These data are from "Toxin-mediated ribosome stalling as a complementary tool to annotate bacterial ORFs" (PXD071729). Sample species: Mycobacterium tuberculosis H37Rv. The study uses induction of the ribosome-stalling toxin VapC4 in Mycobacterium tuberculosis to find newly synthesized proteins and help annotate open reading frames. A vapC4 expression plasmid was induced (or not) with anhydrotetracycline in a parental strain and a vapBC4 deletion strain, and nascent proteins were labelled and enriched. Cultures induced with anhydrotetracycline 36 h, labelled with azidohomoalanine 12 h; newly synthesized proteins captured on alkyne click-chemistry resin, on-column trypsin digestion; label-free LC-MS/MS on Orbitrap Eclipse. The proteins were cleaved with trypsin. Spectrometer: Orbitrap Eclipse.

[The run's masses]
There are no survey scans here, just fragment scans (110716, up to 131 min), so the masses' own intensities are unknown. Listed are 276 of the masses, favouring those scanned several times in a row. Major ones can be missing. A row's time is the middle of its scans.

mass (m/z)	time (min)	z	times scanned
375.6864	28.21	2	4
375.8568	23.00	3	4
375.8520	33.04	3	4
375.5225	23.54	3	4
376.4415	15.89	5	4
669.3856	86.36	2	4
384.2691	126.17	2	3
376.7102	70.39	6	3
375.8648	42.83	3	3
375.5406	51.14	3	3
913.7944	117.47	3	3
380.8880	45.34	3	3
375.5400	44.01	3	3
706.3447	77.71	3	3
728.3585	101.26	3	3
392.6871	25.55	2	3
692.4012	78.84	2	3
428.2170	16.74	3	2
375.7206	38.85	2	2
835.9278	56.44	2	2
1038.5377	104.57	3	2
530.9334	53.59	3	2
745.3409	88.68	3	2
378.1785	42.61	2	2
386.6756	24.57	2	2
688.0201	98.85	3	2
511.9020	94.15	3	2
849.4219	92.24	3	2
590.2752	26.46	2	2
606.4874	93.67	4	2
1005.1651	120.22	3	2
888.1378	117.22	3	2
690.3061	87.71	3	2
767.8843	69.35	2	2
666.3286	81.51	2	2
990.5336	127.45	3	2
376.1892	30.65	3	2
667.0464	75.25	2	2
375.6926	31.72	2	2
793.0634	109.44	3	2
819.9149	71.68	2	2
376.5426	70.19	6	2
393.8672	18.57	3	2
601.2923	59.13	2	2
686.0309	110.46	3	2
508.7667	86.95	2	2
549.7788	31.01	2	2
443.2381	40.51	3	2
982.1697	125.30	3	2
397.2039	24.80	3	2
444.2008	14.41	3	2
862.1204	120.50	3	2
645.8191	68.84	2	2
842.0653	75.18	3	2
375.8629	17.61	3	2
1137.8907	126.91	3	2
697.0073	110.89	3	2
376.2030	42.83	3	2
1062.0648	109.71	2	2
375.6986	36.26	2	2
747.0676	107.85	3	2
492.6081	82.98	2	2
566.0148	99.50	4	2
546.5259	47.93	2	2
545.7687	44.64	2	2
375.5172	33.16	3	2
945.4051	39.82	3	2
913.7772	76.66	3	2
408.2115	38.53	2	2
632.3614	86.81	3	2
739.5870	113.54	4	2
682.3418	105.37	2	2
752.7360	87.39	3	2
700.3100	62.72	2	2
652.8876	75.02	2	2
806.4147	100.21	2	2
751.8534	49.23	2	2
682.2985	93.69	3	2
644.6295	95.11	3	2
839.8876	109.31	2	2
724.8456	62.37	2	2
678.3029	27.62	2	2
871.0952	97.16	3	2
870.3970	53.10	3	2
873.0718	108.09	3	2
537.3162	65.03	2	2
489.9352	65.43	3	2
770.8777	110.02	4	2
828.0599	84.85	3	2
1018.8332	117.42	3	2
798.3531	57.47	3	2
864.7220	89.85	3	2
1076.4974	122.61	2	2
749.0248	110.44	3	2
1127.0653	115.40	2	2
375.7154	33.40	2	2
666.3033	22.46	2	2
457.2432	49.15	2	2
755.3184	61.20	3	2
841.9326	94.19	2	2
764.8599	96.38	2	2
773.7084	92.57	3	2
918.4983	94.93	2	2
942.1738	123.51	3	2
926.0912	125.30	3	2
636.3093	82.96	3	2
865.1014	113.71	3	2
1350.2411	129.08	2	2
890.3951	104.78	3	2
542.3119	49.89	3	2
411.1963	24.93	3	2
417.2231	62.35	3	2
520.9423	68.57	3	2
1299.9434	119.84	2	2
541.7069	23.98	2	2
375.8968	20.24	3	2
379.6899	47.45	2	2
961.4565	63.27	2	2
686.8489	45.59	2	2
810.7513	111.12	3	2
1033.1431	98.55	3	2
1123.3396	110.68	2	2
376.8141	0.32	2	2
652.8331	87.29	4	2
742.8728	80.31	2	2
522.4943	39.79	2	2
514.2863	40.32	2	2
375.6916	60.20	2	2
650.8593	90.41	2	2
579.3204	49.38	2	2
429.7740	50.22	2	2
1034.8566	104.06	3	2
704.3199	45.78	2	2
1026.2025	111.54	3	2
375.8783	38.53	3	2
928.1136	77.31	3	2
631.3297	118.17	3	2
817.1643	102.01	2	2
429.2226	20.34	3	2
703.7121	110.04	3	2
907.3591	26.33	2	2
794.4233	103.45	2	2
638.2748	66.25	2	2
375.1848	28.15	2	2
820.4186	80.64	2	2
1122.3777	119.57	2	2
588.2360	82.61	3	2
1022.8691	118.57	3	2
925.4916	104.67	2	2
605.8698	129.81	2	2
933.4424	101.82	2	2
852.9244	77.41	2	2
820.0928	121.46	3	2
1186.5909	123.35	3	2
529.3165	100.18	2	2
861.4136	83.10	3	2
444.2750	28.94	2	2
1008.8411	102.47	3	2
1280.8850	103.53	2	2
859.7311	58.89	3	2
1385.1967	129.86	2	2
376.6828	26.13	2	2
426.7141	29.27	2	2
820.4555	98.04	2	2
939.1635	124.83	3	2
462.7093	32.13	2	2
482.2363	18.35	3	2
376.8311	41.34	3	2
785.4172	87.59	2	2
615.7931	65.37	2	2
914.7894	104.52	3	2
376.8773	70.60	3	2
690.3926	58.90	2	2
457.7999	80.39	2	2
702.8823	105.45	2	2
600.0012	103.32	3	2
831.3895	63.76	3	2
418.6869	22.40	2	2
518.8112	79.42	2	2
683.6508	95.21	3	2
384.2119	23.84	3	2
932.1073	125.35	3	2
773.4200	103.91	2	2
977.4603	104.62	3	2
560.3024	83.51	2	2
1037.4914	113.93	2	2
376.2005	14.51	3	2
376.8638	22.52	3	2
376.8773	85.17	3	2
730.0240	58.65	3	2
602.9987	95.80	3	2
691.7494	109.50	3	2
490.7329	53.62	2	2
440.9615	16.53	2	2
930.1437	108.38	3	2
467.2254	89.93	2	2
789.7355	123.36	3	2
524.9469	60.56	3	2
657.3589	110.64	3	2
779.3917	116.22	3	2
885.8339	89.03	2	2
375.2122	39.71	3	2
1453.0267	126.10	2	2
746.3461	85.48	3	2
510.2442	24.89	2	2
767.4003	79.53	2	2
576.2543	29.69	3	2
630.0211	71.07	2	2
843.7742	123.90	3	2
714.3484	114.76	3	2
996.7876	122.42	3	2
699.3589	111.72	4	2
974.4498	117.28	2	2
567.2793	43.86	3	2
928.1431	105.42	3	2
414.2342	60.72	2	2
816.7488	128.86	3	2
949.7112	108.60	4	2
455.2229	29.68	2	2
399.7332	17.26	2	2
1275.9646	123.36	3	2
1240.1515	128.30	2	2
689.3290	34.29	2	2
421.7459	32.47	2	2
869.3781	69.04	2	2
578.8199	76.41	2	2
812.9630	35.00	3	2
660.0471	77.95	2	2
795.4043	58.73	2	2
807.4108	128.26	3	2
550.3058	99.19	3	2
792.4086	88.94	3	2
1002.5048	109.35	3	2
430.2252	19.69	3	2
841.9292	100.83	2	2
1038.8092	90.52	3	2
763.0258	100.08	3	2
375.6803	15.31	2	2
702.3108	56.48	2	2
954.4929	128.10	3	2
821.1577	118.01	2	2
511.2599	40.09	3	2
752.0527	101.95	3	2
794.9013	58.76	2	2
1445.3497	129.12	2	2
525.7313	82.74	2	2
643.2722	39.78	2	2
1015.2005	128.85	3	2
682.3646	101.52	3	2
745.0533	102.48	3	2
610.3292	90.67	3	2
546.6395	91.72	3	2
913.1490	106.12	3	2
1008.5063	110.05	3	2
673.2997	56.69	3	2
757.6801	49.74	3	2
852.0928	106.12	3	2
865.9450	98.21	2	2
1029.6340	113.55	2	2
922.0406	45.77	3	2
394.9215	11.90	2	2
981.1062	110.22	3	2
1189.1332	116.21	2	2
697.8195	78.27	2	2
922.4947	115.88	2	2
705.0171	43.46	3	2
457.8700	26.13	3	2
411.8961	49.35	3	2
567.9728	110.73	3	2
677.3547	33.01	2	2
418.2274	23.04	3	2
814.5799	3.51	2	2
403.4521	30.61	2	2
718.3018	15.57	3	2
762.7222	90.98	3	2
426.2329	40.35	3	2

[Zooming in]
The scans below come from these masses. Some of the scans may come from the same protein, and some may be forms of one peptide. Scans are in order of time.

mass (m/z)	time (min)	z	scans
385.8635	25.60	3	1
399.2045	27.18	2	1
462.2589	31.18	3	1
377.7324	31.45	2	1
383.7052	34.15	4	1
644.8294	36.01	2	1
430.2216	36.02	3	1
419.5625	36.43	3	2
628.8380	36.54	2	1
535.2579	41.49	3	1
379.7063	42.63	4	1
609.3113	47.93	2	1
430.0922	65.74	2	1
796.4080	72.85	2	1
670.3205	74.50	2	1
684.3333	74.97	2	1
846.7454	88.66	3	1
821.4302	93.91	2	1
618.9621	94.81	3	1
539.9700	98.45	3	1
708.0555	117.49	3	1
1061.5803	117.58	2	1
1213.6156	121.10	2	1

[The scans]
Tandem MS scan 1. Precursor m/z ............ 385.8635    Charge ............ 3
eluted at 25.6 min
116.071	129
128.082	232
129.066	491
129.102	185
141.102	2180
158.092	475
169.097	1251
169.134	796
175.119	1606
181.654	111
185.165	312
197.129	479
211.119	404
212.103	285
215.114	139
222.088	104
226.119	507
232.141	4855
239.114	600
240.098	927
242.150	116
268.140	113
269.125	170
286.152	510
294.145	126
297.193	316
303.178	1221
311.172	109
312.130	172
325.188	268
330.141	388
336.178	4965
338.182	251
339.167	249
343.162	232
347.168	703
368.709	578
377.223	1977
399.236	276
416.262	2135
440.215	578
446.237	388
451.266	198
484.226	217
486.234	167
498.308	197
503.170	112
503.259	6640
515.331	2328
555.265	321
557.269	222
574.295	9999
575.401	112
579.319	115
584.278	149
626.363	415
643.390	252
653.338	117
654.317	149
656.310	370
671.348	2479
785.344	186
Peak identities:
  175.119 y1
  484.226 y4
  555.265 y5
  656.310 y6
  785.344 y7
  158.092 y1-NH3
  185.165 a2
Sequences that fit:
  VLGTETAGHDR, moderate, 80%
  VLGTETAHGDR, very weak, 10%
From: Elongation factor G-like protein (Rv0120c, P9WNM9) (or a close relative), if the peptide is right
Looks chimeric with: VPAGVDGR/2 at m/z 385.71, with b2 197.129, y2 232.141, b4 325.188, y3 347.168, y4 446.237, y5 503.259, y6 574.295, y7 671.348

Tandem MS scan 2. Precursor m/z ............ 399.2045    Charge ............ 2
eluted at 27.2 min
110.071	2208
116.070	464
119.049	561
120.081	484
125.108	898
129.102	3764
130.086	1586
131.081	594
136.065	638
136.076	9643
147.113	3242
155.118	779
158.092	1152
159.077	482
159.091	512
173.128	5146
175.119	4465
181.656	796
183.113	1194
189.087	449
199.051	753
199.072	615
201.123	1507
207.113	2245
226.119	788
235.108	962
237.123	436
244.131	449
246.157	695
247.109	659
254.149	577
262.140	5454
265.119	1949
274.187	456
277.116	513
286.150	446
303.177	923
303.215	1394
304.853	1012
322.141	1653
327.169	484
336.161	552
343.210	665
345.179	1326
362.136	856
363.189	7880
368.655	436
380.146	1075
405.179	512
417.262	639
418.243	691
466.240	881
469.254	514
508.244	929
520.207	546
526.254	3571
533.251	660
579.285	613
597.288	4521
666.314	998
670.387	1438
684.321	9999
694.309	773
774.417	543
Peak identities:
  147.113 y1
  262.140 y2
  363.189 y3
  526.254 y4
  597.288 y5
  684.321 y6
  201.123 b2
  129.102 y1-H2O
  130.086 y1-NH3
  244.131 y2-H2O
  345.179 y3-H2O
  508.244 y4-H2O
  666.314 y6-H2O
  183.113 b2-H2O
  254.149 b3-H2O
  173.128 a2
  131.081 internal SA-CO
  159.077 internal SA
  207.113 internal AY-CO
  235.108 internal AY
  237.123 internal YT-CO
  247.109 internal YT-H2O
  265.119 internal YT
  322.141 internal SAY
  362.136 internal YTD-H2O
  380.146 internal YTD
  136.076 imm(Y)
Sequences that fit:
  LSAYTDK, very strong, 99%
From: Methionine--tRNA ligase (metG, P9WFU5)

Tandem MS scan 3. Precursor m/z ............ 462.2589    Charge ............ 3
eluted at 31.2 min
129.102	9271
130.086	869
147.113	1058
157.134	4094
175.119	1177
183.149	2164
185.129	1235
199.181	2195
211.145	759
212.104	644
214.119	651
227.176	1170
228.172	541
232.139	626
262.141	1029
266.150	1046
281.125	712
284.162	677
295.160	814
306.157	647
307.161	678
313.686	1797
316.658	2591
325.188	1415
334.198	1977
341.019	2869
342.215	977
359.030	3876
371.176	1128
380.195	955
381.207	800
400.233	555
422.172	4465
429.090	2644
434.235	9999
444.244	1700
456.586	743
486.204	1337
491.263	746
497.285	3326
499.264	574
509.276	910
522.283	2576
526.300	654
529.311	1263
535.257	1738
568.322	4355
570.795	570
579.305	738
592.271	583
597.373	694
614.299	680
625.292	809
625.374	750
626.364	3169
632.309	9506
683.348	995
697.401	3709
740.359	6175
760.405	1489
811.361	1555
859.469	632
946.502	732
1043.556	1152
Peak identities:
  147.113 y1
  262.141 y2
  422.172 y3
  535.257 y4
  632.309 y5
  316.658 y5++
  760.405 y6
  859.469 y7
  946.502 y8
  1043.556 y9
  522.283 y9++
  579.305 y10++
  228.172 b2
  342.215 b3
  526.300 b5
  625.374 b6
  129.102 y1-H2O
  130.086 y1-NH3
  614.299 y5-H2O
  570.795 y10-NH3++
  211.145 b2-NH3
  325.188 b3-NH3
  509.276 b5-NH3
  597.373 a6
  456.586 parent-NH3+++
  266.150 internal PSV-H2O
  284.162 internal PSV
  371.176 internal PIC[Carbamidomethyl]
  486.204 internal PIC[Carbamidomethyl]D
Sequences that fit:
  KVNPSVKPIC[Carbamidomethyl]DK, very strong, 99%
From: Large ribosomal subunit protein bL36 (rpmJ, P9WH89)
Looks chimeric with: ALGDAPPQR/2 at m/z 462.75, with y1 175.119, b2 185.129, y3 400.233, y4 497.285, y5 568.322, y6 683.348

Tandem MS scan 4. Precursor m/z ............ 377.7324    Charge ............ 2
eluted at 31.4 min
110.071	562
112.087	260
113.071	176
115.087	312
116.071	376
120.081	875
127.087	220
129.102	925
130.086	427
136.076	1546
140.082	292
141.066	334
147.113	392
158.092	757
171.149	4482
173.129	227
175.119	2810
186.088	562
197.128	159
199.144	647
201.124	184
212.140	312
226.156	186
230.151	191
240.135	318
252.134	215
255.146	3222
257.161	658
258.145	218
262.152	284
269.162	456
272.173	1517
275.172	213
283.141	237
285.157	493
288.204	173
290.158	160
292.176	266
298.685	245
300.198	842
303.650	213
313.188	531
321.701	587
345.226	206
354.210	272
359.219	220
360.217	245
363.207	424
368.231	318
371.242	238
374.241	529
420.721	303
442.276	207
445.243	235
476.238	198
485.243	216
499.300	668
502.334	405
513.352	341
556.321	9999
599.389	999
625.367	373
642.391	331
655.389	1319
Peak identities:
  175.119 y1
  272.173 y2
  371.242 y3
  442.276 y4
  499.300 y5
  556.321 y6
  655.389 y7
  199.144 b2
  313.188 b4
  158.092 y1-NH3
  255.146 y2-NH3
  171.149 a2
  186.088 internal GGA
  197.128 internal VP
  285.157 internal VGGA
  112.087 imm(R-NH3)
Sequences that fit:
  VVGGAVPR, very strong, 99%
From: Elongation factor G-like protein (Rv0120c, P9WNM9) (or a close relative)

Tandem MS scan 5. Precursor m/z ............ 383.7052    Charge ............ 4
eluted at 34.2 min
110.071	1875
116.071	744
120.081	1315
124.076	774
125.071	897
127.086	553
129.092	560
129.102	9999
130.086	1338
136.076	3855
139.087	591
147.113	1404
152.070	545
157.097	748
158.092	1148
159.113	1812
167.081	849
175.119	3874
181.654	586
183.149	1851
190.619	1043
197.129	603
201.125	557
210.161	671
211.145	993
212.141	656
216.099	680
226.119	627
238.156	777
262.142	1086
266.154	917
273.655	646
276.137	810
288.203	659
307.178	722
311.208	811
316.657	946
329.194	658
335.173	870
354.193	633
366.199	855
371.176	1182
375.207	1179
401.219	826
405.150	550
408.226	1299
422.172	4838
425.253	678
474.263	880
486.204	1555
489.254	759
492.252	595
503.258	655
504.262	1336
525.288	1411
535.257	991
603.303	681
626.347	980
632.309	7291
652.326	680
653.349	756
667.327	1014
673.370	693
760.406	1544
Compared with scan 3, this peptide measures about 147.04 Da heavier. Shared peaks include that scan's y1, y2, y3, y4, y5, y5++ and y6. Shifted by that mass: that scan's b2 to 375.207 (b3 here), b3 to 489.254 (b4 here).
Peak identities:
  147.113 y1
  262.142 y2
  422.172 y3
  535.257 y4
  632.309 y5
  316.657 y5++
  760.406 y6
  276.137 b2
  375.207 b3
  489.254 b4
  129.102 y1-H2O
  130.086 y1-NH3
  405.150 y3-NH3
  212.141 b2-CH4SO
  311.208 b3-CH4SO
  425.253 b4-CH4SO
  371.176 internal PIC[Carbamidomethyl]
  486.204 internal PIC[Carbamidomethyl]D
Sequences that fit:
  M[Oxidation]KVNPSVKPIC[Carbamidomethyl]DK, very strong, 99%
From: Large ribosomal subunit protein bL36 (rpmJ, P9WH89)

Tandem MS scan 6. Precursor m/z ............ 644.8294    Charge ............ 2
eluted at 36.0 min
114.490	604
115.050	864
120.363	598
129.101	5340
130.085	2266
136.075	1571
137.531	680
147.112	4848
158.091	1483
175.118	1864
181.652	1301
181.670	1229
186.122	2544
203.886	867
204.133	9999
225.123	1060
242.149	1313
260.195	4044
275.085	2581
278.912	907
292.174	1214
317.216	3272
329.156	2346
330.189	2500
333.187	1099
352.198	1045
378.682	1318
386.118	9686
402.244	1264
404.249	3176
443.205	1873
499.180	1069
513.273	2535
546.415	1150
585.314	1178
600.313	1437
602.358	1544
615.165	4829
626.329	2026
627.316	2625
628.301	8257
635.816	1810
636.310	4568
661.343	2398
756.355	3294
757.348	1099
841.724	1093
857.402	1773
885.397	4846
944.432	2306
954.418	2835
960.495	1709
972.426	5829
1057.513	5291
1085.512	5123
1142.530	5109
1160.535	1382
Peak identities:
  147.112 y1
  204.133 y2
  317.216 y3
  404.249 y4
  661.343 y6
  960.495 y9
  329.156 b3
  513.273 b5
  628.301 b6
  756.355 b7
  378.682 b7++
  885.397 b8
  443.205 b8++
  972.426 b9
  1085.512 b10
  1142.530 b11
  129.101 y1-H2O
  130.085 y1-NH3
  186.122 y2-H2O
  1057.513 y10-H2O
  954.418 b9-H2O
  857.402 a8
  944.432 a9
  635.816 parent-H2O++
  636.310 parent-NH3++
Sequences that fit:
  RGDLADQESLGK, very strong, 99%
From: Transcriptional regulatory protein (Rv0818, O53830)

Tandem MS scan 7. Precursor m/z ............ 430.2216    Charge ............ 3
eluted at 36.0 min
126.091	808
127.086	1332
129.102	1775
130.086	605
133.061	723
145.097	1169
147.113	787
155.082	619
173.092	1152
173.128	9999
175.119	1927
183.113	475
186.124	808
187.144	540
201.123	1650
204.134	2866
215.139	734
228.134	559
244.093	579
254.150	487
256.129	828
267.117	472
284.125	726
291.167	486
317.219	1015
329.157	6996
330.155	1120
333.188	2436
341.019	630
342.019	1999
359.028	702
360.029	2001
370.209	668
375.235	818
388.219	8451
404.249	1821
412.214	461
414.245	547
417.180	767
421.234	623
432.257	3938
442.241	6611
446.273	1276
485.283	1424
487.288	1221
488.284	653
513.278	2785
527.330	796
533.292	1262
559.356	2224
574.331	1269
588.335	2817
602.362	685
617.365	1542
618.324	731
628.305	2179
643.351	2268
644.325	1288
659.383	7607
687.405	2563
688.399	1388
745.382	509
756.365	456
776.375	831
Same neutral mass as scan 6, at another charge and at about the same time. The peaks in common include that scan's b3, b5, b6, b7, y1, y2, y3 and y4.
Peak identities:
  147.113 y1
  204.134 y2
  317.219 y3
  404.249 y4
  533.292 y5
  776.375 y7
  329.157 b3
  442.241 b4
  513.278 b5
  628.305 b6
  756.365 b7
  129.102 y1-H2O
  130.086 y1-NH3
  186.124 y2-H2O
  644.325 y6-NH3
  414.245 a4
  485.283 a5
Sequences that fit:
  RGDLADQESLGK, very strong, 99%
From: Transcriptional regulatory protein (Rv0818, O53830)

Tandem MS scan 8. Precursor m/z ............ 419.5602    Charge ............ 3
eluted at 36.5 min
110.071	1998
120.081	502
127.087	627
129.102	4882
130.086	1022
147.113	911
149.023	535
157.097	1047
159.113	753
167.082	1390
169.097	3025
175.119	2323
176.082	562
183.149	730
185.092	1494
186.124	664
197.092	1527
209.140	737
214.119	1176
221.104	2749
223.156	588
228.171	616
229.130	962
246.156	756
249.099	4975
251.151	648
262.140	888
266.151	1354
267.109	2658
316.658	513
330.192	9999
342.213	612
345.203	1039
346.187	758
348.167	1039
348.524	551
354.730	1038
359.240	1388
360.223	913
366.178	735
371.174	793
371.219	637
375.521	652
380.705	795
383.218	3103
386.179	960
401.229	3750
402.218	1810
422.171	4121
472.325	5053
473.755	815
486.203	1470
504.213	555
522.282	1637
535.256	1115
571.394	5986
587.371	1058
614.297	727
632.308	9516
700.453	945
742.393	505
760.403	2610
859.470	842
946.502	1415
Relative to scan 3, this peptide measures about 128.10 Da lighter. Recurring here: scan 3's y3, y4, y5, y5++, y6, y7, y8 and y9++. Shifted by that mass: scan 3's b3 to 214.119 (b2 here).
Peak identities:
  147.113 y1
  262.140 y2
  422.171 y3
  535.256 y4
  632.308 y5
  316.658 y5++
  760.403 y6
  380.705 y6++
  859.470 y7
  946.502 y8
  473.755 y8++
  522.282 y9++
  348.524 y9+++
  214.119 b2
  129.102 y1-H2O
  130.086 y1-NH3
  614.297 y5-H2O
  742.393 y6-H2O
  197.092 b2-NH3
  186.124 a2
  371.174 internal PIC[Carbamidomethyl]
  486.203 internal PIC[Carbamidomethyl]D
Sequences that fit:
  VNPSVKPIC[Carbamidomethyl]DK, very strong, 99%
From: Large ribosomal subunit protein bL36 (rpmJ, P9WH89)
Looks chimeric with: EHVLLAR/2 at m/z 419.25, with y1 175.119, y2 246.156, b2 267.109, y3 359.240, b3 366.178, y4 472.325, y5 571.394

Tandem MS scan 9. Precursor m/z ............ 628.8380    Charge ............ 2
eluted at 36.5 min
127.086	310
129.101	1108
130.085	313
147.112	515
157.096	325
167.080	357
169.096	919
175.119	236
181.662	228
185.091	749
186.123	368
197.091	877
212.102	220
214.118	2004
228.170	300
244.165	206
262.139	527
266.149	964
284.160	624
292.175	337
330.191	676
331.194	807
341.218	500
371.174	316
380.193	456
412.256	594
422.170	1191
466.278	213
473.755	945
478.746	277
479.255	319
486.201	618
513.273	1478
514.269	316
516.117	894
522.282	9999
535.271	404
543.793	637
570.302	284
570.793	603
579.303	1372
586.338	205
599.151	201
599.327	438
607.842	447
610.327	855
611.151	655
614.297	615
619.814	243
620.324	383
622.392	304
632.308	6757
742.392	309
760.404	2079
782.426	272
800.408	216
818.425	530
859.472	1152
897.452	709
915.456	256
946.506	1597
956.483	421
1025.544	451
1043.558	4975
Same neutral mass as scan 8, at another charge and at about the same time. The peaks in common include scan 8's y2, y3, y5, y6, y7, y8, y8++ and y9++.
Peak identities:
  147.112 y1
  262.139 y2
  422.170 y3
  632.308 y5
  760.404 y6
  859.472 y7
  946.506 y8
  473.755 y8++
  1043.558 y9
  522.282 y9++
  579.303 y10++
  214.118 b2
  129.101 y1-H2O
  130.085 y1-NH3
  614.297 y5-H2O
  742.392 y6-H2O
  1025.544 y9-H2O
  513.273 y9-H2O++
  570.302 y10-H2O++
  570.793 y10-NH3++
  197.091 b2-NH3
  380.193 b4-H2O
  186.123 a2
  620.324 parent-NH3++
  157.096 internal PS-CO
  167.080 internal PS-H2O
  185.091 internal PS
  212.102 internal NP
  228.170 internal VK
  266.149 internal PSV-H2O
  284.160 internal PSV
  371.174 internal PIC[Carbamidomethyl]
  412.256 internal PSVK
  486.201 internal PIC[Carbamidomethyl]D
  622.392 internal PSVKPI
Sequences that fit:
  VNPSVKPIC[Carbamidomethyl]DK, very strong, 99%
From: Large ribosomal subunit protein bL36 (rpmJ, P9WH89)

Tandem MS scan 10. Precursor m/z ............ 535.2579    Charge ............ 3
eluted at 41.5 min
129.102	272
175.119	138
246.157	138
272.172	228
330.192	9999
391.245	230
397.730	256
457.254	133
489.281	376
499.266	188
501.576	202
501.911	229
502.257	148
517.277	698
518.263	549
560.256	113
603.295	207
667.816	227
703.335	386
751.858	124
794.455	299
Peak identities:
  175.119 y1
  246.157 y2
  502.257 y8++
  603.295 y10++
  667.816 y11++
  703.335 y12++
  751.858 y13++
  501.576 y13+++
  501.911 y13+++ iso1
Sequences that fit:
  TPAESDTERIEEAR, strong, 90%
From: Elongation factor G-like protein (Rv0120c, P9WNM9) (or a close relative)

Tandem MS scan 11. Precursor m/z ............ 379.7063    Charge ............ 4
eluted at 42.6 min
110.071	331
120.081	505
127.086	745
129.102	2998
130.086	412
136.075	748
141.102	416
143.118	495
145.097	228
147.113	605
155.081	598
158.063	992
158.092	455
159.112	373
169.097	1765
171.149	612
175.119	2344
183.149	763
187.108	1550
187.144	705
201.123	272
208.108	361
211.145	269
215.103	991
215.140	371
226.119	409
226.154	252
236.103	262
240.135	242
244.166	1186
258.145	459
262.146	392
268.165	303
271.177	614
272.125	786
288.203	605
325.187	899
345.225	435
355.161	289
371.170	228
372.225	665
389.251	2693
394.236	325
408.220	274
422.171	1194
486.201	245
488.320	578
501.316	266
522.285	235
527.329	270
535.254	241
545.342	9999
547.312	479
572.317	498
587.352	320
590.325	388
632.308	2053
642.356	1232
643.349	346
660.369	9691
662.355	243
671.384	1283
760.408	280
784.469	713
Compared with scan 5, the neutral mass is about 16.00 Da lighter. Recurring here: scan 5's y1, y3, y4, y5 and y6.
Peak identities:
  147.113 y1
  422.171 y3
  535.254 y4
  632.308 y5
  760.408 y6
  522.285 y9++
  129.102 y1-H2O
  130.086 y1-NH3
Sequences that fit:
  MKVNPSVKPIC[Carbamidomethyl]DK, strong, 90%
From: Large ribosomal subunit protein bL36 (rpmJ, P9WH89)

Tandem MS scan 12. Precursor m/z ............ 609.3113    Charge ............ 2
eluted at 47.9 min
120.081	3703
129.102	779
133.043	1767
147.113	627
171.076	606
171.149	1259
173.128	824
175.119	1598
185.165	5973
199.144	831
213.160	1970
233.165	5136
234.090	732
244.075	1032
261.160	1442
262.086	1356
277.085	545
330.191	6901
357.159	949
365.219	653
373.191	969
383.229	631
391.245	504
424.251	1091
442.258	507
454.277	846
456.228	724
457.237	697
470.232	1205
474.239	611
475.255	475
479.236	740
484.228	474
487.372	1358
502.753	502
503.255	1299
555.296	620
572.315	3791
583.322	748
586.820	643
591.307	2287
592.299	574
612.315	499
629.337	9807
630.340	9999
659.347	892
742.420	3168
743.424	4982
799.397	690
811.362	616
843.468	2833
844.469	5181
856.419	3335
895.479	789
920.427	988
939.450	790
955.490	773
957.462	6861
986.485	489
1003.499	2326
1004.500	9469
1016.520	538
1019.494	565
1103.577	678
Peak identities:
  147.113 y1
  454.277 y4
  583.322 y5
  799.397 y7
  856.419 y8
  957.462 y9
  479.236 y9++
  261.160 b2
  129.102 y1-H2O
  939.450 y9-H2O
  470.232 y9-H2O++
  233.165 a2
  120.081 imm(F)
Sequences that fit:
  FLTGTDEHGLK, very strong, 99%
From: Methionine--tRNA ligase (metG, P9WFU5)
Looks chimeric with: IVC[Carbamidomethyl]TLGPATQR/2 at m/z 608.33, with y1 175.119, b2 213.160, b3 373.191, b4 474.239, y5 572.315, y6 629.337, y7 742.420, y8 843.468, y9 1003.499

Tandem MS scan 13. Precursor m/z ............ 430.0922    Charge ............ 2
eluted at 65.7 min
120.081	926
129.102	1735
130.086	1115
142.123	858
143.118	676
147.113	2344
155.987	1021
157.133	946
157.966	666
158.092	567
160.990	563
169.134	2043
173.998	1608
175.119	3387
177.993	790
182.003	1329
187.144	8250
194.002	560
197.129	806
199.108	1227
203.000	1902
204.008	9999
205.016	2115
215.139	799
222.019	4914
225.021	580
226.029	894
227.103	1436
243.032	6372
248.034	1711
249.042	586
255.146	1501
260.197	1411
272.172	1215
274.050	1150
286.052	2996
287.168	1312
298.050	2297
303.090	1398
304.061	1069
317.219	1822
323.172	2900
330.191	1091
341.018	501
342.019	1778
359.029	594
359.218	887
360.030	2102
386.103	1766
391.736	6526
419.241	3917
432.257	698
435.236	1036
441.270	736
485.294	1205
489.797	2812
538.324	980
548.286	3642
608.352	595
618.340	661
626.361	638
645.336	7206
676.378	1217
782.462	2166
Peak identities: no assignments
Sequences that fit: not identified

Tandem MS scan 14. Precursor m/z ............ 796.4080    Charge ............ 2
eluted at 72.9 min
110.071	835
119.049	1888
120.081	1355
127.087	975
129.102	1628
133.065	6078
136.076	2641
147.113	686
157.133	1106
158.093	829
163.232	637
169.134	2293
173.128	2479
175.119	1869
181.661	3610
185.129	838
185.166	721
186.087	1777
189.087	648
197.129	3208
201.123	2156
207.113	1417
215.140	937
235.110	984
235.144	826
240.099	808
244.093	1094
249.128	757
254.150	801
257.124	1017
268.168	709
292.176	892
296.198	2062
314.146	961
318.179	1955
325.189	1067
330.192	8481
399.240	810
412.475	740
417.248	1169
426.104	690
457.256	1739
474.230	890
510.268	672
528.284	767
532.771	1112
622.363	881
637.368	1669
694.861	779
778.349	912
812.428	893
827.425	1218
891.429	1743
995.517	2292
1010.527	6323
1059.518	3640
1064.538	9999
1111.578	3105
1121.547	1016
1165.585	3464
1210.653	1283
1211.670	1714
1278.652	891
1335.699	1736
Peak identities:
  175.119 y1
  637.368 y5
  1064.538 y10
  532.771 y10++
  1165.585 y11
  1278.652 y12
  1335.699 y13
  186.087 b2
  257.124 b3
  314.146 b4
  528.284 b6
  694.861 y14-H2O++
  240.099 b3-NH3
  510.268 b6-H2O
  158.093 a2
  136.076 imm(Y)
Sequences that fit:
  NAAGLTPGSADLSYVR, strong, 90%
From: Phospho-N-acetylmuramoyl-pentapeptide-transferase (mraY, P9WMW7)

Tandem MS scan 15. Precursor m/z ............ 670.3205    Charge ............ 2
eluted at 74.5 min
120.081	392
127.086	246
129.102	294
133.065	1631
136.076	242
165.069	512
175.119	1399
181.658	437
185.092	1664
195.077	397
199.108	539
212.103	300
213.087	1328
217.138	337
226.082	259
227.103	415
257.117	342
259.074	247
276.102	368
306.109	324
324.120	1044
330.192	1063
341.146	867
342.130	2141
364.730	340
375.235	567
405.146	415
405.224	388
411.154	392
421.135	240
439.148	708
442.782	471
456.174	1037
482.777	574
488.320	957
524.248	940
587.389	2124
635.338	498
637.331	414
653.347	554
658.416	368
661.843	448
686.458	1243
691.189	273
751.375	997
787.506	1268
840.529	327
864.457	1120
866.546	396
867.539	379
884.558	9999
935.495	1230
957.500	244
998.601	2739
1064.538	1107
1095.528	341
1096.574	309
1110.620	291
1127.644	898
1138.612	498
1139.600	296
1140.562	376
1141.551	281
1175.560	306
Peak identities:
  175.119 y1
  524.248 y4
  637.331 y5
  751.375 y6
  864.457 y7
  935.495 y8
  1064.538 y9
  276.102 b2
  405.146 b3
  1175.560 y10-NH3
  212.103 b2-CH4SO
  259.074 b2-NH3
  341.146 b3-CH4SO
  120.081 imm(F)
Sequences that fit:
  M[Oxidation]QEALNISFDR, very strong, 99%
From: Methionine--tRNA ligase (metG, P9WFU5)
Looks chimeric with: DPENPTVVLTVR/2 at m/z 670.36, with b2 213.087, b3 342.130, y3 375.235, b4 456.174, y4 488.320, y5 587.389, y6 686.458, y7 787.506, y8 884.558, y9 998.601, y10 1127.644

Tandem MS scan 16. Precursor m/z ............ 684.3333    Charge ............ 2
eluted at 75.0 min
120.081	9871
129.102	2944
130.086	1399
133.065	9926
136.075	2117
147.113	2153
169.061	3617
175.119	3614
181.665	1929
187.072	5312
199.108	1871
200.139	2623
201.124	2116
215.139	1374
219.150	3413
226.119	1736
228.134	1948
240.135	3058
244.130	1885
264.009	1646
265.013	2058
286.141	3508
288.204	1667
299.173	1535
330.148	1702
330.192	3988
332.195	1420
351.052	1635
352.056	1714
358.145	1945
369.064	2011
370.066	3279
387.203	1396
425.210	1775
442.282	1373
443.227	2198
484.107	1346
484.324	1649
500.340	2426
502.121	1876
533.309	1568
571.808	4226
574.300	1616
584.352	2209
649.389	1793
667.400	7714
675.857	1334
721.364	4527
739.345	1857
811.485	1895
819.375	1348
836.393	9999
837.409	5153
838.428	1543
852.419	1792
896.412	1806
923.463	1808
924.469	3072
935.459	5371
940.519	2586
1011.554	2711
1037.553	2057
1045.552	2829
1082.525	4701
Peak identities:
  147.113 y1
  332.195 y3
  574.300 y5
  721.364 y6
  836.393 y7
  935.459 y8
  1082.525 y9
  187.072 b2
  286.141 b3
  129.102 y1-H2O
  130.086 y1-NH3
  200.139 y2-H2O
  201.124 y2-NH3
  443.227 y4-NH3
  169.061 b2-H2O
  120.081 imm(F)
Sequences that fit:
  EGVFVDFNQNAK, very strong, 99%
From: DNA ligase D polymerase domain-containing protein (Rv0269c, P95226)
Looks chimeric with: SGVLAEQVAAGPLR/2 at m/z 684.39, with y1 175.119, b3 244.130, y2 288.204, y6 584.352, y8 811.485, y9 940.519, y10 1011.554

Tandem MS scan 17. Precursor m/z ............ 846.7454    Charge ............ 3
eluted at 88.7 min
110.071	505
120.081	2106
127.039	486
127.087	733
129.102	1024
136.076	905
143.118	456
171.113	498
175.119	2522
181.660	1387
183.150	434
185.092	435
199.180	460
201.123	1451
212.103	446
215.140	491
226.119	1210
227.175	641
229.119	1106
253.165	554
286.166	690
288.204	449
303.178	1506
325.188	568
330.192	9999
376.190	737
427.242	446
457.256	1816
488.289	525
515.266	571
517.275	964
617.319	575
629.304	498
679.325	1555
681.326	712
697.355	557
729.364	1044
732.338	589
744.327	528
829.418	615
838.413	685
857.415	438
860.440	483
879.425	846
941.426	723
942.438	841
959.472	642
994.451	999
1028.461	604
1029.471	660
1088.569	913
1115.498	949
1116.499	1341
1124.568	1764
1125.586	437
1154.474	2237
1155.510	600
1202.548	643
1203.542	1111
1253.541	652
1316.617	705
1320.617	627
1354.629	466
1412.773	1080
Peak identities:
  175.119 y1
  288.204 y2
  488.289 y4
  617.319 y5
  732.338 y6
  879.425 y7
  994.451 y8
  1154.474 y9
  1253.541 y10
  120.081 imm(F)
Sequences that fit:
  VLSRPGSVTEGTTVC[Carbamidomethyl]DFDEAEIR, strong, 90%
From: Elongation factor G-like protein (Rv0120c, P9WNM9) (or a close relative)

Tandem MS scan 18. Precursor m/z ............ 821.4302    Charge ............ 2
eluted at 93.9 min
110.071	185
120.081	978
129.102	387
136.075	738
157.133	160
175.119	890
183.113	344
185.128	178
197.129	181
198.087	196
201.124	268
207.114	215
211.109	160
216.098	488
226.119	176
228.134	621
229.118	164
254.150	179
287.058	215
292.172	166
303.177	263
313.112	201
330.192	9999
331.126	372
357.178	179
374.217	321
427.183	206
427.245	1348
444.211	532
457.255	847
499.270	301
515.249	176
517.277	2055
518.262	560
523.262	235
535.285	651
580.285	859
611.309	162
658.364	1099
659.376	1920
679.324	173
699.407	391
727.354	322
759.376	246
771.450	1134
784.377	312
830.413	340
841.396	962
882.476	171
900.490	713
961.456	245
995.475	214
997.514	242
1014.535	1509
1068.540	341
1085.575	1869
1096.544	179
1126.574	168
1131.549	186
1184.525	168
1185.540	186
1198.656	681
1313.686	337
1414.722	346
Peak identities:
  175.119 y1
  303.177 y2
  374.217 y3
  658.364 y6
  771.450 y7
  900.490 y8
  1014.535 y9
  1085.575 y10
  1198.656 y11
  1313.686 y12
  1414.722 y13
  228.134 b2
  444.211 b4
  882.476 y8-H2O
  997.514 y9-NH3
  1068.540 y10-NH3
  211.109 b2-NH3
  427.183 b4-NH3
  611.309 b6-NH3
  313.112 internal NTD-H2O
  331.126 internal NTD
  357.178 internal NEL
Sequences that fit:
  INTDLANELGNLAQR, very strong, 99%
From: Methionine--tRNA ligase (metG, P9WFU5)

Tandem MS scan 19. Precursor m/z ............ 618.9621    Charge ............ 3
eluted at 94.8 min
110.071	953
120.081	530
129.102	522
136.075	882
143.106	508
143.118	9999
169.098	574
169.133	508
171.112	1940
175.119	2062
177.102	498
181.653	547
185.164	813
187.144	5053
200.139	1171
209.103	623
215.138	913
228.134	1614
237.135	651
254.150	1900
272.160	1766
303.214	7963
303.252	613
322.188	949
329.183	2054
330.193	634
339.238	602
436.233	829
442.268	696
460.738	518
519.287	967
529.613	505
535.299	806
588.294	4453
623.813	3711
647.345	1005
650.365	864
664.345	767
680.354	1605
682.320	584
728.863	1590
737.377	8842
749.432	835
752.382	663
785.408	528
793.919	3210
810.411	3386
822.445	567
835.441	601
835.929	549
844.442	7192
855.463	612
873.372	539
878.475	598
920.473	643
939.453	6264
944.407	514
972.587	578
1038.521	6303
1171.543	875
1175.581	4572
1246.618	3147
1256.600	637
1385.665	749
Peak identities:
  175.119 y1
  322.188 y2
  1256.600 y9
  228.134 b3
  129.102 a2
  200.139 a3
  120.081 imm(F)
Sequences that fit:
  VGAAGQNWLVEM[Oxidation]EMFR isolated at M+1, very weak, 20%
  VGAAGQNWLVEMEM[Oxidation]FR isolated at M+1, very weak, 10%
From: ESX-2 secretion system protein EccE2 (eccE2, P9WJE7), if the peptide is right

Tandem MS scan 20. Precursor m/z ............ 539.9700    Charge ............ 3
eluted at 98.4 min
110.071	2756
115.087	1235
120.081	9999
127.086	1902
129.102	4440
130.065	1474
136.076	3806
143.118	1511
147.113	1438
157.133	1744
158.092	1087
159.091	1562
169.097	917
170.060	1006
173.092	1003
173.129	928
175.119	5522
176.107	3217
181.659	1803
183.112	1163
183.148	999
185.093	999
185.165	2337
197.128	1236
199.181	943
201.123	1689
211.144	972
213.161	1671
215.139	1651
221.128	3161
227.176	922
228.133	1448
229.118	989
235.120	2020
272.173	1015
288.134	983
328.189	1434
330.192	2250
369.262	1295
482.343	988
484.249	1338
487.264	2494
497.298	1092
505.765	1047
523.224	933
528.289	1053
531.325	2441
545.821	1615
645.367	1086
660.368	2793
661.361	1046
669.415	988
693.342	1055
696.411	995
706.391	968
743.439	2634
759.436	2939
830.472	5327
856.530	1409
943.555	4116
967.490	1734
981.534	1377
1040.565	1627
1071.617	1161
Peak identities:
  175.119 y1
  531.325 y4
  660.368 y5
  759.436 y6
  830.472 y7
  943.555 y8
  1071.617 y9
  158.092 y1-NH3
  288.134 b3-H2O
  221.128 a2
  228.133 internal GVA
  328.189 internal VEV
  120.081 imm(F)
Sequences that fit:
  FTGVAAQLAVEVEKR, very strong, 99%
From: ATP-dependent 6-phosphofructokinase (pfkA, P9WID7)

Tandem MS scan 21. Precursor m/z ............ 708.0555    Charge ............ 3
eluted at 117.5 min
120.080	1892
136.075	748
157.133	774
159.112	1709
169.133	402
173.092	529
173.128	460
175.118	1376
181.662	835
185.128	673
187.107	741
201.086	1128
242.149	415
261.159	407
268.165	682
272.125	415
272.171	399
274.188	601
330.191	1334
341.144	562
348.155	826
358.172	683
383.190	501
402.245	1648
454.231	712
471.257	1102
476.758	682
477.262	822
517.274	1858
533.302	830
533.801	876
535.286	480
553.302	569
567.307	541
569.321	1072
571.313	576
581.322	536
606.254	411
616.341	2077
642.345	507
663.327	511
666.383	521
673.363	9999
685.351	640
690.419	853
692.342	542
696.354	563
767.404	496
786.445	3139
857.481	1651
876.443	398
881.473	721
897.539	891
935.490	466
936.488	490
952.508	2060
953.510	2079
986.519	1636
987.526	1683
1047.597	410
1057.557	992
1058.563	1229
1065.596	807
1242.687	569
Peak identities:
  175.118 y1
  274.188 y2
  402.245 y3
  517.274 y4
  616.341 y5
  673.363 y6
  786.445 y7
  857.481 y8
  986.519 y9
  1057.557 y10
  187.107 b2
  358.172 b4
  471.257 b5
  685.351 b7
  881.473 b9
  952.508 b10
  1065.596 b11
  341.144 b4-NH3
  454.231 b5-NH3
  553.302 b6-NH3
  935.490 b10-NH3
  159.112 a2
  157.133 internal AL-CO
  173.092 internal AE-CO
  185.128 internal AL
  201.086 internal AE
  242.149 internal ALG
  268.165 internal PVA
  272.125 internal AEA
  383.190 internal DPVA
  936.488 b10-NH3 iso1
  953.510 b10 iso1
  987.526 y9 iso1
  1058.563 y10 iso1
Sequences that fit:
  SVGNIVDPVALAEALGVDQVR, very strong, 99%
From: Methionine--tRNA ligase (metG, P9WFU5)

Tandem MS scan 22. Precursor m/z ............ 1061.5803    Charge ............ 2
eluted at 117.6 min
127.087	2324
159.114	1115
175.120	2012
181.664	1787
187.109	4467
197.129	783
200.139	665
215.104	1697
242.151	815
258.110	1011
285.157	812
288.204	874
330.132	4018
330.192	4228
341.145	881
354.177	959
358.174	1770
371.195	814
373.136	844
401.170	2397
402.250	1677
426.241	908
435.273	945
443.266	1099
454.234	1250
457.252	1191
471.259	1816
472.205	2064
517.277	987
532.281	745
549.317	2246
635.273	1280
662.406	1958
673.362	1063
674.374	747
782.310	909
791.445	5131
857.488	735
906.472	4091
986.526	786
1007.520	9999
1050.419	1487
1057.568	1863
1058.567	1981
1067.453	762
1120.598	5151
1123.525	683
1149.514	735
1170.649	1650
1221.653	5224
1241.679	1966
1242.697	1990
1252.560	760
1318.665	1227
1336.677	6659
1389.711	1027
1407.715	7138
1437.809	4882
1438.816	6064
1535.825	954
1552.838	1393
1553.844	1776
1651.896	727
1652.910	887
The same neutral mass as scan 21, at another charge and at about the same time. The peaks in common include scan 21's b5, y1, y3, y4, y6, y8, y9 and y10.
Peak identities:
  175.120 y1
  402.250 y3
  517.277 y4
  673.362 y6
  857.488 y8
  986.526 y9
  1057.568 y10
  1170.649 y11
  1241.679 y12
  1437.809 y14
  1552.838 y15
  1651.896 y16
  187.109 b2
  358.174 b4
  471.259 b5
  1535.825 y15-NH3
  341.145 b4-NH3
  454.234 b5-NH3
  159.114 a2
  443.266 a5
  242.151 internal ALG
  285.157 internal GNI
  371.195 internal EALG
  1058.567 y10 iso1
  1438.816 y14 iso1
  1553.844 y15 iso1
  1652.910 y16 iso1
Sequences that fit:
  SVGNIVDPVALAEALGVDQVR, very strong, 99%
From: Methionine--tRNA ligase (metG, P9WFU5)

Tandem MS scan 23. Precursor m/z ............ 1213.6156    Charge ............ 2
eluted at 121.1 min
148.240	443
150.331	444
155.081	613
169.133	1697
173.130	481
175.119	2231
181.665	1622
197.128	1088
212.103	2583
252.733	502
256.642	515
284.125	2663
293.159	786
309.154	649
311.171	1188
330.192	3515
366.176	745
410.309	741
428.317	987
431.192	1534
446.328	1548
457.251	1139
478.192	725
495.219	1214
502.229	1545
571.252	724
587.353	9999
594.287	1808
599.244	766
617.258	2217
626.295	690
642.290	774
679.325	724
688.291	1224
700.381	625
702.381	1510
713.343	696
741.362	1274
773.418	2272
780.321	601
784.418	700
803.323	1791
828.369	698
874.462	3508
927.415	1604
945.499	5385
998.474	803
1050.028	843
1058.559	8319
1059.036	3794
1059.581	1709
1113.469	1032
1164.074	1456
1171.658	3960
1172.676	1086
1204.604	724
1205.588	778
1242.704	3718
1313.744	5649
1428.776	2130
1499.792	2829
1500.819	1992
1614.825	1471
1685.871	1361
Peak identities:
  175.119 y1
  587.353 y5
  702.381 y6
  773.418 y7
  874.462 y8
  945.499 y9
  1171.658 y11
  1242.704 y12
  1313.744 y13
  1428.776 y14
  1499.792 y15
  1614.825 y16
  1685.871 y17
  1164.074 y23++
  197.128 b2
  311.171 b3
  594.287 b6
  741.362 b7
  927.415 b9
  998.474 b10
  1113.469 b11
  1050.028 y21-NH3++
  293.159 b3-H2O
  169.133 a2
  1204.604 parent-H2O++
  155.081 internal PG
  212.103 internal PN
  284.125 internal PGE
  309.154 internal PNP
  366.176 internal PNPG
  431.192 internal PGEF
  495.219 internal PNPGE
  502.229 internal PGEFA
  617.258 internal PGEFAD
  642.290 internal PNPGEF
Sequences that fit:
  VPNPGEFADADAALLATADGLLER, very strong, 99%
From: Methionine--tRNA ligase (metG, P9WFU5)

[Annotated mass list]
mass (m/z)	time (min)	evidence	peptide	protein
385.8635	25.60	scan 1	VLGTETAGHDR (uncertain)	Rv0120c (or a close relative), if the peptide is right
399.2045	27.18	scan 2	LSAYTDK	metG
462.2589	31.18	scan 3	KVNPSVKPIC[Carbamidomethyl]DK	rpmJ
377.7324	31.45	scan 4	VVGGAVPR	Rv0120c (or a close relative)
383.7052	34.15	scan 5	M[Oxidation]KVNPSVKPIC[Carbamidomethyl]DK	rpmJ
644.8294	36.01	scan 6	RGDLADQESLGK	Transcriptional regulatory protein (O53830)
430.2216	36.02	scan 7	RGDLADQESLGK	Transcriptional regulatory protein (O53830)
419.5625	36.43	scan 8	VNPSVKPIC[Carbamidomethyl]DK	rpmJ
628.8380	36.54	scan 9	VNPSVKPIC[Carbamidomethyl]DK	rpmJ
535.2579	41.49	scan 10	TPAESDTERIEEAR	Rv0120c (or a close relative)
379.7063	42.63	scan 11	MKVNPSVKPIC[Carbamidomethyl]DK	rpmJ
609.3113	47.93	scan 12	FLTGTDEHGLK	metG
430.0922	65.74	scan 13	no label	-
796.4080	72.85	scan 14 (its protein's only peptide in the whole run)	NAAGLTPGSADLSYVR	mraY (rests on one peptide)
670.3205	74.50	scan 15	M[Oxidation]QEALNISFDR	metG
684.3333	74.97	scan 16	EGVFVDFNQNAK	DNA ligase D polymerase domain-containing protein (P95226)
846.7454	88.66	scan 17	VLSRPGSVTEGTTVC[Carbamidomethyl]DFDEAEIR	Rv0120c (or a close relative)
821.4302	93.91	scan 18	INTDLANELGNLAQR	metG
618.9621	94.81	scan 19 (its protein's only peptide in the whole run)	VGAAGQNWLVEM[Oxidation]EMFR isolated at M+1 (only a guess)	eccE2, if the peptide is right (rests on one peptide)
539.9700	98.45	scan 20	FTGVAAQLAVEVEKR	pfkA
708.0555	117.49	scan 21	SVGNIVDPVALAEALGVDQVR	metG
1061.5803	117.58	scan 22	SVGNIVDPVALAEALGVDQVR	metG
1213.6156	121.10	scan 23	VPNPGEFADADAALLATADGLLER	metG

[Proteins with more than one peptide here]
- Scans 2, 12, 15, 18, 21, 22 and 23: 6 peptides of Methionine--tRNA ligase (metG, P9WFU5). These scans cover residues 44-54, 80-90, 166-172, 303-323, 347-361 and 374-397 of its 519 residues.
- Scans 3, 5, 8, 9 and 11: 3 peptides of Large ribosomal subunit protein bL36 (rpmJ, P9WH89). These scans cover residues 1-13 of its 37 residues.
- Scans 4, 10 and 17: 3 peptides of Elongation factor G-like protein (Rv0120c, P9WNM9). These scans cover residues 49-71, 203-216 and 550-557 of its 714 residues. Each could also come from a close relative. Scan 1 may belong here too.